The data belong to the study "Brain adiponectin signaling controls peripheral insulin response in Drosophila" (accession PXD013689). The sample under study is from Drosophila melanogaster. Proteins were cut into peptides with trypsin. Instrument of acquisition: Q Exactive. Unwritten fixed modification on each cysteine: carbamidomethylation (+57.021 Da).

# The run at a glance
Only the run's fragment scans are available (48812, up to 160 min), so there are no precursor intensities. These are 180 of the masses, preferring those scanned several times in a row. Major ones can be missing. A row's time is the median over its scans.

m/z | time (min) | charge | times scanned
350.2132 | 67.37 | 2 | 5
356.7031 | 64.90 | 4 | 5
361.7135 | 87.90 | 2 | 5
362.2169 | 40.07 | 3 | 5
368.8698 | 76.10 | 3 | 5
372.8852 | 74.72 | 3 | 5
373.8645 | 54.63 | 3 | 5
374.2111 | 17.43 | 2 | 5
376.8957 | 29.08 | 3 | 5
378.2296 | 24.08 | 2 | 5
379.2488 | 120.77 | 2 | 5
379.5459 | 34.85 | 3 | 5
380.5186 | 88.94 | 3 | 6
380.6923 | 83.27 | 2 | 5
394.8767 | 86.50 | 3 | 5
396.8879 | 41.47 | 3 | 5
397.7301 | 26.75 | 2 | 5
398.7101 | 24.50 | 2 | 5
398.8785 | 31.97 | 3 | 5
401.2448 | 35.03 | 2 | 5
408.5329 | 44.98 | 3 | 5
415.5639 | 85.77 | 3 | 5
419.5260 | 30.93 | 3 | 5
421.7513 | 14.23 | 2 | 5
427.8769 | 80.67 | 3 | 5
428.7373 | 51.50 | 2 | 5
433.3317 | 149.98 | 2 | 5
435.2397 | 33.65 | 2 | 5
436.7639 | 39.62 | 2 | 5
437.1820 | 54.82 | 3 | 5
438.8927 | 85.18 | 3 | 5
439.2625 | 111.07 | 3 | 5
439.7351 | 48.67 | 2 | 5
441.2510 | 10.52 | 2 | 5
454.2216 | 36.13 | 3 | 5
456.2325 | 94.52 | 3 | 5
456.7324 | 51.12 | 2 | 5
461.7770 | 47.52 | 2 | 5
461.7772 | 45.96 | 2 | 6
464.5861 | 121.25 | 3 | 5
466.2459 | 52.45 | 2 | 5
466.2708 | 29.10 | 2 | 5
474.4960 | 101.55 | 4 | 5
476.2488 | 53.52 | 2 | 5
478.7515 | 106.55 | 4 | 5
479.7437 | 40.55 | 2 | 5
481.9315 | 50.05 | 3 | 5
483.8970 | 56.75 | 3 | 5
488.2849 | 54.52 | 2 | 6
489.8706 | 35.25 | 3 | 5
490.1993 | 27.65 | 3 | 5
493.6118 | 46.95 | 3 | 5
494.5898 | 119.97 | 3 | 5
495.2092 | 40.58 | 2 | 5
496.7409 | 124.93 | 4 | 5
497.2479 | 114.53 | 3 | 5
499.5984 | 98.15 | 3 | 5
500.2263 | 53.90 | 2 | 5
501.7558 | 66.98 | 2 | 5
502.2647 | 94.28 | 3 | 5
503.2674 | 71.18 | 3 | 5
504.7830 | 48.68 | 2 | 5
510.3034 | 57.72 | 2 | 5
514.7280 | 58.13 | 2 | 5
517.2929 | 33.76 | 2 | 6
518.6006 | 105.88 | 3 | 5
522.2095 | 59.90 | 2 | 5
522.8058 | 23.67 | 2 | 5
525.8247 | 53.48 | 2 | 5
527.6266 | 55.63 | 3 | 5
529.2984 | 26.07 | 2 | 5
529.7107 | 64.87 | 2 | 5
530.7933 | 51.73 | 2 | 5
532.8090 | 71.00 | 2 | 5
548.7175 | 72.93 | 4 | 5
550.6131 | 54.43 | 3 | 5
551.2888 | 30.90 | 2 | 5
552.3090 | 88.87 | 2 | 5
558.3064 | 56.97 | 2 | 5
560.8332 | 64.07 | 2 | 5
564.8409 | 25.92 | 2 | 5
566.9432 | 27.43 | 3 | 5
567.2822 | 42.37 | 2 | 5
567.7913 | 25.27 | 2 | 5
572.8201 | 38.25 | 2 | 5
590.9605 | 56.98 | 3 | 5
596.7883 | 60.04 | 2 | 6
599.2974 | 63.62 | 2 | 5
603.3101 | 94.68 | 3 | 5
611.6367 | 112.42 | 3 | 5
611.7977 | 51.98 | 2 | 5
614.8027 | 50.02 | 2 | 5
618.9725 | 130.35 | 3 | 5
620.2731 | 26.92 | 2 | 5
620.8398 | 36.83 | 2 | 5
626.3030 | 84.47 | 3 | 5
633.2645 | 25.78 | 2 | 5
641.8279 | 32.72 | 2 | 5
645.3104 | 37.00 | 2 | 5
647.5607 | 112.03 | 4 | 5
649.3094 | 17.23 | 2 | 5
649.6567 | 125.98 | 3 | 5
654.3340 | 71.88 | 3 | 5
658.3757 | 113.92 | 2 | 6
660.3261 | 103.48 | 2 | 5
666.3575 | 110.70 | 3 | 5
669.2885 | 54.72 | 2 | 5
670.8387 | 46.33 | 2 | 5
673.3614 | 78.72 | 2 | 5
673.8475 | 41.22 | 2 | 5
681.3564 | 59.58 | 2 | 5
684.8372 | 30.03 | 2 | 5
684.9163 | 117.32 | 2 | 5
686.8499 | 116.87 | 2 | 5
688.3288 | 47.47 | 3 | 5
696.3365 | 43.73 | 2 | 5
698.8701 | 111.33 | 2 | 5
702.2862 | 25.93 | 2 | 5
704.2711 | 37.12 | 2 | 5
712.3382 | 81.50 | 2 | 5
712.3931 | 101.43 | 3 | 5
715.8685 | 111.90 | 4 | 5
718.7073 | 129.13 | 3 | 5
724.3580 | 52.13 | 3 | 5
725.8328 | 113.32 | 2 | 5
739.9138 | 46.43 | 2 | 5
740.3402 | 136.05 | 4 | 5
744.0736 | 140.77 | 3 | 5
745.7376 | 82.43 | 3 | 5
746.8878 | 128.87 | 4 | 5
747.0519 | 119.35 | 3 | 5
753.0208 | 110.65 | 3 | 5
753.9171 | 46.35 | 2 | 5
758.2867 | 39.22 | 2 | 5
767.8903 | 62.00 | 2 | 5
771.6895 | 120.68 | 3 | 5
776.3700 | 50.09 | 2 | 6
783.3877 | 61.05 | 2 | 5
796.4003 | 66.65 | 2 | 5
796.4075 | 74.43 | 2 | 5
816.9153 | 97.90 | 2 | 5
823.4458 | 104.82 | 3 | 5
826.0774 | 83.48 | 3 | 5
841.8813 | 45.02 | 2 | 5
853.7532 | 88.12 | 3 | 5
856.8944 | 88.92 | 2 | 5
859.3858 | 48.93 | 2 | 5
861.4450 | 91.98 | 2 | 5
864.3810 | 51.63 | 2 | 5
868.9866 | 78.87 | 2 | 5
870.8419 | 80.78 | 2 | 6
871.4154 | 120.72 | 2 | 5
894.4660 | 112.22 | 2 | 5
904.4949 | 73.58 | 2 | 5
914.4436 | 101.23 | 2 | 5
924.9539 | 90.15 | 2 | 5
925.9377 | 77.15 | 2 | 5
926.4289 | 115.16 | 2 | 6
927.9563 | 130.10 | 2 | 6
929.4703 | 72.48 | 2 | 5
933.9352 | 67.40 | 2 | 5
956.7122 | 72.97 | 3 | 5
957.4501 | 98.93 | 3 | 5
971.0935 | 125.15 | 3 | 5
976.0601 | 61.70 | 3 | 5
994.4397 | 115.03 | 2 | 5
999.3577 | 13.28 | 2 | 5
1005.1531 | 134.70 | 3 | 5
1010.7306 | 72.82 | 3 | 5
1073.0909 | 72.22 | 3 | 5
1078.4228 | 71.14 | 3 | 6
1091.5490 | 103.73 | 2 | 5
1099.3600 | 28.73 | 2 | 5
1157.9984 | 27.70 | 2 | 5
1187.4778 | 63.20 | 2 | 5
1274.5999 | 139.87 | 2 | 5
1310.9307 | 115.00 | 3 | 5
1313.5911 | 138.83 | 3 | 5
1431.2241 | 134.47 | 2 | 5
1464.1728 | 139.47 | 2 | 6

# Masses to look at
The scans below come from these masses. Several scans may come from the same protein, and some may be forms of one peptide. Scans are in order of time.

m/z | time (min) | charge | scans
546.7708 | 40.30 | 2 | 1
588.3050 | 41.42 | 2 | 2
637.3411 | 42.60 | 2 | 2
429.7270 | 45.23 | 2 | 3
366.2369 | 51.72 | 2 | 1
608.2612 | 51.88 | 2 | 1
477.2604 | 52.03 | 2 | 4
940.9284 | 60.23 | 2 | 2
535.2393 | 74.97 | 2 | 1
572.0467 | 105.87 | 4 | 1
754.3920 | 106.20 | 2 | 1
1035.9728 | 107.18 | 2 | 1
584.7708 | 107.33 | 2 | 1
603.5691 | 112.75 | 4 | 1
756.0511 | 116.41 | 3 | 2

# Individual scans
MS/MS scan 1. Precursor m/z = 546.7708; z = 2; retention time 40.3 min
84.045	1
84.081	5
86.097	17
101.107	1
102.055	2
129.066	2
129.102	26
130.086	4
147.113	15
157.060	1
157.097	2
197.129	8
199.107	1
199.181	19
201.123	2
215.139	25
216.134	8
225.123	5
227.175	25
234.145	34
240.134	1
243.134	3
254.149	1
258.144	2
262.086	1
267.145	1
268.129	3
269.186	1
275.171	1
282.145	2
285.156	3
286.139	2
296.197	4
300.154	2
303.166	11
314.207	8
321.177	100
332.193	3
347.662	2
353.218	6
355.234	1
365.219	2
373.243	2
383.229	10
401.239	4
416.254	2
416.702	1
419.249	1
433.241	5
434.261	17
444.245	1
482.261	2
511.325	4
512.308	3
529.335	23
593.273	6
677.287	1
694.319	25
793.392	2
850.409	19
Match: EIGVTCTGQK
Confidence in the match: 99%
What each peak is: 129.102 (y1-H2O) | 694.319 (y6) | 215.139 (a2) | 850.409 (y8) | 86.097 (Imm-L/I) | 147.113 (y1) | 593.273 (y5) | 84.081 (Imm-K-NH3) | 433.241 (y4) | 225.123 (b2-H2O) | 130.086 (y1-NH3) | 243.134 (b2) | 332.193 (y3) | 282.145 (b3-H2O) | 300.154 (b3) | 793.392 (y7) | 258.144 (y2-NH3) | 347.662 (y6++) | 102.055 (a1) | 482.261 (b5-H2O) | 416.702 (y8-H2O++) | 677.287 (y6-NH3) | 275.171 (y2) | 84.045 (Imm-E-H2O) | 101.107 (Imm-K)

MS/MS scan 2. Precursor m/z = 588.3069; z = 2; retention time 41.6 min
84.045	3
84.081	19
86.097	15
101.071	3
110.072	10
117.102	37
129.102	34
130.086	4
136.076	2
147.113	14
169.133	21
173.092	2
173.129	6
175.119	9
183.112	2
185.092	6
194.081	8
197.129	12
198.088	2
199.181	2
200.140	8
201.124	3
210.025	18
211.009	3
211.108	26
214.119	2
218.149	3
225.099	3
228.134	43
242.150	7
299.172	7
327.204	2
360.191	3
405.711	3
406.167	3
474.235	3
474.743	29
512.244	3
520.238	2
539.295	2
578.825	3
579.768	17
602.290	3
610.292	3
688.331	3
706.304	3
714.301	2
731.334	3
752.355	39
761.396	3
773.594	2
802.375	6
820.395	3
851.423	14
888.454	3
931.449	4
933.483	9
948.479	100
Match: VQPVYNQEAK
Confidence in the match: 99%
What each peak is: 948.479 (y8) | 228.134 (b2) | 752.355 (y6) | 129.102 (y1-H2O) | 474.743 (y8++) | 211.108 (b2-NH3) | 169.133 (int. PV-CO) | 84.081 (Imm-K-NH3) | 147.113 (y1) | 851.423 (y7) | 197.129 (int. PV) | 200.140 (a2) | 130.086 (y1-NH3) | 931.449 (y8-NH3) | 84.045 (Imm-E-H2O) | 602.290 (int. PVYNQ) | 731.334 (int. PVYNQE) | 360.191 (int. PVY) | 201.124 (y2-NH3) | 474.235 (int. PVYN) | 218.149 (y2) | 101.071 (Imm-Q) | 136.076 (Imm-Y)

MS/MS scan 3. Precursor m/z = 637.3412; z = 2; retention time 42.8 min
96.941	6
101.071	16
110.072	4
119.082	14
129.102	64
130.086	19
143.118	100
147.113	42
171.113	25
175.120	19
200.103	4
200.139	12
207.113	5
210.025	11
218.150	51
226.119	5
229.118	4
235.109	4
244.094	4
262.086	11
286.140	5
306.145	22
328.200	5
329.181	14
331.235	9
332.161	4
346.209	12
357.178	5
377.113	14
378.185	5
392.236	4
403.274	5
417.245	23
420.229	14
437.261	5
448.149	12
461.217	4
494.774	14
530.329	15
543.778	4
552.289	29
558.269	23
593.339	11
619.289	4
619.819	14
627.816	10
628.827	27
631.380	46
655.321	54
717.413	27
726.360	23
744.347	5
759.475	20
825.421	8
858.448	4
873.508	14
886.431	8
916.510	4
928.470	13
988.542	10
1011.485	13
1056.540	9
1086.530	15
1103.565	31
Match: GIDDNKTLAQAK
Confidence in the match: 99%
What each peak is: 143.118 (a2) | 129.102 (y1-H2O) | 218.150 (y2) | 631.380 (y6) | 147.113 (y1) | 1103.565 (y10) | 552.289 (y10++) | 628.827 (p-NH3++) | 171.113 (b2) | 417.245 (y4) | 759.475 (y7) | 130.086 (y1-NH3) | 101.071 (Imm-Q) | 1086.530 (y10-NH3) | 530.329 (y5) | 494.774 (y9++) | 873.508 (y8) | 329.181 (y3-NH3) | 928.470 (b9) | 346.209 (y3) | 200.139 (y2-H2O) | 988.542 (y9) | 1056.540 (b10) | 328.200 (y3-H2O) | 744.347 (b7) | 286.140 (b3) | 437.261 (y8++) | 200.103 (int. AQ) | 229.118 (int. ID) | 543.778 (y10-NH3++)

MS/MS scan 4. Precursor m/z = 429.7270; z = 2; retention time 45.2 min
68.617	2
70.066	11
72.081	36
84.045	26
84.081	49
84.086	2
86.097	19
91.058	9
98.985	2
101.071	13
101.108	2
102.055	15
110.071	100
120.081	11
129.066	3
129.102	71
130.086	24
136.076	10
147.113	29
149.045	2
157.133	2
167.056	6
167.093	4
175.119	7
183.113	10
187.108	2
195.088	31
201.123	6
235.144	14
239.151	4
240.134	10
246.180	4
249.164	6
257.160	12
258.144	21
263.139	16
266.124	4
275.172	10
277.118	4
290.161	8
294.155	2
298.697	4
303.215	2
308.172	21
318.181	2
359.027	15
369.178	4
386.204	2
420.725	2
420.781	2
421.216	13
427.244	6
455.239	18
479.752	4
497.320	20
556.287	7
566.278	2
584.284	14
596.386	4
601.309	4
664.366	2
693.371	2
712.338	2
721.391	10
Match: HGLFEQK
Confidence in the match: 99%
What each peak is: 110.071 (Imm-H) | 129.102 (y1-H2O) | 84.081 (Imm-K-NH3) | 195.088 (b2) | 147.113 (y1) | 84.045 (Imm-E-H2O) | 130.086 (y1-NH3) | 258.144 (y2-NH3) | 308.172 (b3) | 86.097 (Imm-L/I) | 455.239 (b4) | 102.055 (Imm-E) | 584.284 (b5) | 101.071 (Imm-Q) | 421.216 (p-NH3++) | 257.160 (y2-H2O) | 120.081 (Imm-F) | 721.391 (y6) | 275.172 (y2) | 290.161 (b3-H2O) | 556.287 (a5) | 427.244 (a4) | 167.093 (a2) | 277.118 (int. FE) | 712.338 (b6) | 386.204 (y3-H2O) | 318.181 (int. GLF) | 664.366 (y5) | 566.278 (b5-H2O) | 101.108 (Imm-K) | 420.725 (p-H2O++)

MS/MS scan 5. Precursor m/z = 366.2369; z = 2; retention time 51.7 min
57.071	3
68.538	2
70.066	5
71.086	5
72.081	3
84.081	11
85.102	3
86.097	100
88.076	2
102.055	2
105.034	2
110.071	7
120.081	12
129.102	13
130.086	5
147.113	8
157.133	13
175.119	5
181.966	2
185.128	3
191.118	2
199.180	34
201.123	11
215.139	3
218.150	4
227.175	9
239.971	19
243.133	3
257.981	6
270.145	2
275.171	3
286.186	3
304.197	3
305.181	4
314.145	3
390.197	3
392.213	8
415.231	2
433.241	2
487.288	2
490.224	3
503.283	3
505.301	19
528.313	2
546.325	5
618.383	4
Match: LLLSSAK
Confidence in the match: 99%
What each peak is: 86.097 (Imm-L/I) | 199.180 (a2) | 505.301 (y5) | 129.102 (y1-H2O) | 201.123 (y2-NH3) | 84.081 (Imm-K-NH3) | 227.175 (b2) | 392.213 (y4) | 147.113 (y1) | 130.086 (y1-NH3) | 305.181 (y3) | 218.150 (y2) | 618.383 (y6) | 487.288 (y5-H2O)

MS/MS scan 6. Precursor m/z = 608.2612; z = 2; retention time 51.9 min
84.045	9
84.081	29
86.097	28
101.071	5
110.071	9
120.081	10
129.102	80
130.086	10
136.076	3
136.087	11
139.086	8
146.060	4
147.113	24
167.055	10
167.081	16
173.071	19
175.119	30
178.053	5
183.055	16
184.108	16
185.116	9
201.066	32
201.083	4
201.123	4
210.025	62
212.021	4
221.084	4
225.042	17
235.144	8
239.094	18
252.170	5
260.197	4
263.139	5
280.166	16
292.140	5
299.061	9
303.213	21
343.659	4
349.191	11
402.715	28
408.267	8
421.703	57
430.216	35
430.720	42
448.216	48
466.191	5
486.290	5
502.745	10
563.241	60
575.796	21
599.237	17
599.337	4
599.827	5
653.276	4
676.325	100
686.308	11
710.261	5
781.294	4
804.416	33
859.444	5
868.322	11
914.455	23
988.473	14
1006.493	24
Match: no confident match

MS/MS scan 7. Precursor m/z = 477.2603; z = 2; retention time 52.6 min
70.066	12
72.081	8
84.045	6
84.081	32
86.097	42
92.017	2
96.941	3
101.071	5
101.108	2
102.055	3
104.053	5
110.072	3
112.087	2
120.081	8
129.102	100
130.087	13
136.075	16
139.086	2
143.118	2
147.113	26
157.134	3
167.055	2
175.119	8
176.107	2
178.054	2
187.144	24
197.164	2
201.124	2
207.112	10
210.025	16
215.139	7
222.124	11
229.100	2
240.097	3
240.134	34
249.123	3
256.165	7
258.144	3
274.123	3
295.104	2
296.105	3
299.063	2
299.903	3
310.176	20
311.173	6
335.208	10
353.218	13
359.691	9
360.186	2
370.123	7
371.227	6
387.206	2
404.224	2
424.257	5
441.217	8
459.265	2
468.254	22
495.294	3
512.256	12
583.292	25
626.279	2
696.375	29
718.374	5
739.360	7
Match: EKLAAMYK
Confidence in the match: 99%
What each peak is: 129.102 (y1-H2O) | 86.097 (Imm-L/I) | 240.134 (b2-H2O) | 84.081 (Imm-K-NH3) | 696.375 (y6) | 147.113 (y1) | 583.292 (y5) | 468.254 (p-H2O++) | 310.176 (y2) | 136.075 (Imm-Y) | 130.087 (y1-NH3) | 353.218 (b3-H2O) | 512.256 (y4) | 441.217 (y3) | 256.165 (int. LAA) | 84.045 (Imm-E-H2O) | 371.227 (b3) | 424.257 (b4-H2O) | 104.053 (Imm-M) | 102.055 (a1) | 495.294 (b5-H2O) | 258.144 (b2) | 274.123 (int. AAM) | 404.224 (y7-NH3++) | 101.108 (Imm-K) | 387.206 (int. LAAM)

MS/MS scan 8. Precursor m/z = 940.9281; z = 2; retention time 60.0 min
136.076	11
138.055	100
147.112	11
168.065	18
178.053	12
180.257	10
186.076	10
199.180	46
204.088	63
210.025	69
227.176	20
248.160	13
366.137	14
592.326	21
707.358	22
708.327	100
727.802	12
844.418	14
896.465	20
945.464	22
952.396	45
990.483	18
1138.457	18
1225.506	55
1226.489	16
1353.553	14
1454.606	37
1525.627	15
Match: unidentified

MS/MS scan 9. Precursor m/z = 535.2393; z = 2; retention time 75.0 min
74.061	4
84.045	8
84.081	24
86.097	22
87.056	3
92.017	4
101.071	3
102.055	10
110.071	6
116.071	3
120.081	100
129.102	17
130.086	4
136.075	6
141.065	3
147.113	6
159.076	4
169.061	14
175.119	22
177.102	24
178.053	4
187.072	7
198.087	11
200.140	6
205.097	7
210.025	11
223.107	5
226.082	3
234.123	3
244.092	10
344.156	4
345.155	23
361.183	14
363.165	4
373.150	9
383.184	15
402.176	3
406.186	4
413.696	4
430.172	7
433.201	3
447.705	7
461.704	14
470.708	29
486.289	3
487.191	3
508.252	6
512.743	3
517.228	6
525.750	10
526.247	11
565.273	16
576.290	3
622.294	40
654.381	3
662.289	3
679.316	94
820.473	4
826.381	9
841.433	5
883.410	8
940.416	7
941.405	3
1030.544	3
Match: EGGFGGGFGER
Confidence in the match: 99%
What each peak is: 120.081 (Imm-F) | 679.316 (y7) | 622.294 (y6) | 177.102 (int. GF-CO) | 175.119 (y1) | 565.273 (y5) | 361.183 (y3) | 169.061 (b2-H2O) | 244.092 (b3) | 102.055 (a1) | 373.150 (b4-H2O) | 826.381 (y8) | 84.045 (Imm-E-H2O) | 883.410 (y9) | 430.172 (b5-H2O) | 187.072 (b2) | 205.097 (int. GF) | 508.252 (y4) | 413.696 (y8++) | 344.156 (y3-NH3) | 159.076 (a2) | 226.082 (b3-H2O) | 487.191 (b6-H2O) | 662.289 (y7-NH3) | 433.201 (y9-H2O++)

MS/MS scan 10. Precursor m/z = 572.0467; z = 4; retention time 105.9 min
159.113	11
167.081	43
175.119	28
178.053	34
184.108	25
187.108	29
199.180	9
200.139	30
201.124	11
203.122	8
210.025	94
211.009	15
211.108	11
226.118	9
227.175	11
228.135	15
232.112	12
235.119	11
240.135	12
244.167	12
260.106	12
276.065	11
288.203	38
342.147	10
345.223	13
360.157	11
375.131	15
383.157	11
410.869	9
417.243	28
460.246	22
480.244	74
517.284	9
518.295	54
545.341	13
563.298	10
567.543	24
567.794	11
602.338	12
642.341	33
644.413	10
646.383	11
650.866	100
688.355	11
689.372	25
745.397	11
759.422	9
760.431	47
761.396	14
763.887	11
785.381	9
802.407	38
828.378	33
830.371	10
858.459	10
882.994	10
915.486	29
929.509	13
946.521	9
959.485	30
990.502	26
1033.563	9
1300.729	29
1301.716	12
Match: QMVCDVLHPGLSSVNKTEIR picked at isotope +2
Confidence in the match: 99%
What each peak is: 650.866 (y12++) | 518.295 (y4) | 760.431 (y6) | 288.203 (y2) | 828.378 (b7-H2O) | 642.341 (y17+++) | 1300.729 (y12) | 417.243 (y3) | 175.119 (y1) | 375.131 (int. VCD) | 929.509 (y8-NH3) | 602.338 (y11++) | 232.112 (a2) | 260.106 (b2) | 646.383 (y5) | 342.147 (b3-NH3) | 882.994 (y16++) | 946.521 (y8) | 1033.563 (y9) | 517.284 (y9++)

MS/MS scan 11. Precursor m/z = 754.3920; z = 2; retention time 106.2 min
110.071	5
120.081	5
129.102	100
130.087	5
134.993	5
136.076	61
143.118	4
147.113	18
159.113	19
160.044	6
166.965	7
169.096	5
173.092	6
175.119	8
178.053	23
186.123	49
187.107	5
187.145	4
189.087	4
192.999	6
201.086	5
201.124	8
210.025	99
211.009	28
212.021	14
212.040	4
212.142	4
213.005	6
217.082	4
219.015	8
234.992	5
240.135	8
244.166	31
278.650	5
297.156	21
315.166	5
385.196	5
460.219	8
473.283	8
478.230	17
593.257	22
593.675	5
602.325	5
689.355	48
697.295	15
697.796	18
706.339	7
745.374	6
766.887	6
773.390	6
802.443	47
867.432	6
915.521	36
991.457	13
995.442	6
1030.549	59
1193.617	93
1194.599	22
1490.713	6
Match: (ac)-SGKYDLLSEQGLR
Confidence in the match: 98%
What each peak is: 1193.617 (y10) | 136.076 (Imm-Y) | 1030.549 (y9) | 186.123 (int. GK) | 689.355 (y6) | 802.443 (y7) | 915.521 (y8) | 593.257 (b5) | 297.156 (b3-H2O) | 478.230 (b4) | 175.119 (y1) | 201.124 (int. LS) | 473.283 (y4) | 460.219 (b4-H2O) | 706.339 (b6) | 602.325 (y5) | 315.166 (b3) | 217.082 (int. SE) | 189.087 (int. SE-CO)

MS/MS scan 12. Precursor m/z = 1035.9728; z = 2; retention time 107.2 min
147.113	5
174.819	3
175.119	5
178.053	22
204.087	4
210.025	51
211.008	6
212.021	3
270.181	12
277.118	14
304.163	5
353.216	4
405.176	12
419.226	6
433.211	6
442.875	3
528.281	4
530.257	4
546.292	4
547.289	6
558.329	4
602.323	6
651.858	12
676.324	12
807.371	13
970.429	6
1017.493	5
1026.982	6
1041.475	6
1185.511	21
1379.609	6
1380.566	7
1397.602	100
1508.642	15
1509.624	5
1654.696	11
Match: LGVFEQPDGSAYMEQGNTK
Confidence in the match: 99%
What each peak is: 1397.602 (y13) | 1185.511 (y11) | 1508.642 (y14-NH3) | 277.118 (int. FE) | 807.371 (y7) | 405.176 (int. FEQ) | 270.181 (b3) | 676.324 (y6) | 1654.696 (y15) | 1380.566 (y13-NH3) | 1041.475 (y9) | 1026.982 (p-H2O++) | 1379.609 (y13-H2O) | 547.289 (y5) | 970.429 (y8) | 433.211 (int. GVFE) | 419.226 (y4) | 147.113 (y1) | 546.292 (b5) | 530.257 (y5-NH3) | 528.281 (b5-H2O)

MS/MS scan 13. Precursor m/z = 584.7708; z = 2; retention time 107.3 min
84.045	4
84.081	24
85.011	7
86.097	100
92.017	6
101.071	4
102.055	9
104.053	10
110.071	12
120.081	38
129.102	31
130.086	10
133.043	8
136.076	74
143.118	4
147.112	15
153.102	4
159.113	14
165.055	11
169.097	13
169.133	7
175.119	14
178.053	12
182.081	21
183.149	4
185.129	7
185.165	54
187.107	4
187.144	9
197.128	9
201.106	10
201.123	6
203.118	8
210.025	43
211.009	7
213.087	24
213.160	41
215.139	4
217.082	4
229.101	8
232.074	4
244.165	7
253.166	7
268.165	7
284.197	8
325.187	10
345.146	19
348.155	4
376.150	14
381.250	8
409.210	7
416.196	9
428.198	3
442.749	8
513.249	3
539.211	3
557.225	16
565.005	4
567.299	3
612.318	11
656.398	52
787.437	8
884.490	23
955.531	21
Match: IACAPVPDYY
Confidence in the match: 99%
What each peak is: 86.097 (Imm-L/I) | 136.076 (Imm-Y) | 182.081 (y1) | 345.146 (y2) | 557.225 (y4) | 376.150 (int. PDY) | 612.318 (b6) | 416.196 (b4) | 133.043 (Imm-C(cam)) | 409.210 (int. PVPD) | 185.129 (b2) | 268.165 (int. APV) | 539.211 (y4-H2O) | 428.198 (int. CAPV) | 513.249 (b5)
Probable second peptide in the scan: IVAPMPGILEK [z=2] - 147.112 (y1) | 213.160 (b2) | 284.197 (b3) | 381.250 (b4) | 656.398 (y6) | 787.437 (y7) | 884.490 (y8) | 955.531 (y9)

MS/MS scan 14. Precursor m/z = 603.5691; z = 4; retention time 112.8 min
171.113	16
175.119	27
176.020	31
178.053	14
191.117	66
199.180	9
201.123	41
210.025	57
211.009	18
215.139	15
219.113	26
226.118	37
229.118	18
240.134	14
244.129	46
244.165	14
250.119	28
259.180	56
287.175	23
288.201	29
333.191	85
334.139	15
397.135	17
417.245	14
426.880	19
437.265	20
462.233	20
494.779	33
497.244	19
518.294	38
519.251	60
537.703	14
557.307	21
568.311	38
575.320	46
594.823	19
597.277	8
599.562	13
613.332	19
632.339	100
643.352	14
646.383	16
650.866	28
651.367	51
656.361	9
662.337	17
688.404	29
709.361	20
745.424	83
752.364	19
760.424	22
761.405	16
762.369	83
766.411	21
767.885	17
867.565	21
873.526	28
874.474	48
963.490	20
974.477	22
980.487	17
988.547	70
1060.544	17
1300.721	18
Match: KQMVCDVLHPGLSSVNKTEIR
Confidence in the match: 90%
What each peak is: 874.474 (y16-NH3++) | 518.294 (y4) | 288.201 (y2) | 650.866 (y12++) | 175.119 (y1) | 287.175 (y7+++) | 974.477 (b8) | 760.424 (y6) | 1300.721 (y12) | 767.885 (b14-H2O++) | 646.383 (y5) | 240.134 (b2-NH3) | 417.245 (y3)

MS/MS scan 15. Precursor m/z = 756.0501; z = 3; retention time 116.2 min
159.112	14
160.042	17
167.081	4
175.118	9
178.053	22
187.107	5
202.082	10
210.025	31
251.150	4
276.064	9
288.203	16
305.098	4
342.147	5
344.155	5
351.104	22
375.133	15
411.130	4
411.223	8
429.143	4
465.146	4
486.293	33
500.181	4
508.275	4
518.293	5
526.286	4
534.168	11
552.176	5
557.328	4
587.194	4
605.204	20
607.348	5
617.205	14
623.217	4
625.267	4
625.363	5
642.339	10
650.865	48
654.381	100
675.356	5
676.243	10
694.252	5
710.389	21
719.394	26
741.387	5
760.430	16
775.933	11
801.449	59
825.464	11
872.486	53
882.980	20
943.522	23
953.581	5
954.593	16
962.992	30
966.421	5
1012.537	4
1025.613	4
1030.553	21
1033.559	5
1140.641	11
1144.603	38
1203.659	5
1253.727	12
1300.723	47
Relative to scan 14, this peptide measures about 145.12 Da lighter. Shared peaks include that scan's y1, y2, y4, y6, y12 and y12++.
Match: (pyro)-QMVCDVLHPGLSSVNKTEIR
Confidence in the match: 99%
What each peak is: 650.865 (y12++) | 1300.723 (y12) | 962.992 (y17++) | 719.394 (y13++) | 710.389 (y13-H2O++) | 882.980 (y16++) | 760.430 (y6) | 288.203 (y2) | 375.133 (int. VCD) | 617.205 (b5) | 825.464 (y15++) | 775.933 (y14++) | 175.118 (y1) | 675.356 (y18+++) | 518.293 (y4) | 966.421 (b8) | 1203.659 (y11) | 1033.559 (y9) | 342.147 (b3) | 1012.537 (y18++) | 508.275 (y9-H2O++)

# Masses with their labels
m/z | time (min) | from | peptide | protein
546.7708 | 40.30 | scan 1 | EIGVTCTGQK | Bin1
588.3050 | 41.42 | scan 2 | VQPVYNQEAK | Surf6
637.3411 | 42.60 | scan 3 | GIDDNKTLAQAK | Bin1
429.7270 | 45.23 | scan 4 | HGLFEQK | RpS24
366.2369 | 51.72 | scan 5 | LLLSSAK | Surf6
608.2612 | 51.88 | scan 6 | unknown | -
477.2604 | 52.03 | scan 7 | EKLAAMYK | RpS24
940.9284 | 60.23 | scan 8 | unknown | -
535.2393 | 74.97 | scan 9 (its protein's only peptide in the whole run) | EGGFGGGFGER | RE24635p (Q9VKS1) (rests on one peptide)
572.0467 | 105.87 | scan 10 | QMVCDVLHPGLSSVNKTEIR picked at isotope +2 | RpS24
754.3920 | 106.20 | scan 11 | (ac)-SGKYDLLSEQGLR | Ski6
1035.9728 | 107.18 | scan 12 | LGVFEQPDGSAYMEQGNTK | Ski6
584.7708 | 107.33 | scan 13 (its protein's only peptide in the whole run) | IACAPVPDYY | Myosin-2 essential light chain (Q9VDI3) (rests on one peptide)
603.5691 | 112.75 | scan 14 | KQMVCDVLHPGLSSVNKTEIR | RpS24
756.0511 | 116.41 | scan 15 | (pyro)-QMVCDVLHPGLSSVNKTEIR | RpS24

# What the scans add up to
- Scans 1 and 3: 2 peptides of Histone deacetylase complex subunit SAP18 (Bin1, Q9VEX9). These scans cover residues 102-123 of its 150 residues.
- Scans 2 and 5: 2 peptides of Surfeit locus protein 6 homolog (Surf6, Q9VDS6). These scans cover residues 132-138 and 173-182 of its 324 residues.
- Scans 4, 7, 10, 14 and 15: 4 peptides of 40S ribosomal protein S24 (RpS24, Q9W229). These scans cover residues 22-50 and 95-101 of its 131 residues.
- Scans 11 and 12: 2 peptides of RE67757p (Ski6, Q8SYC8). These scans cover residues 2-14 and 30-48 of its 246 residues.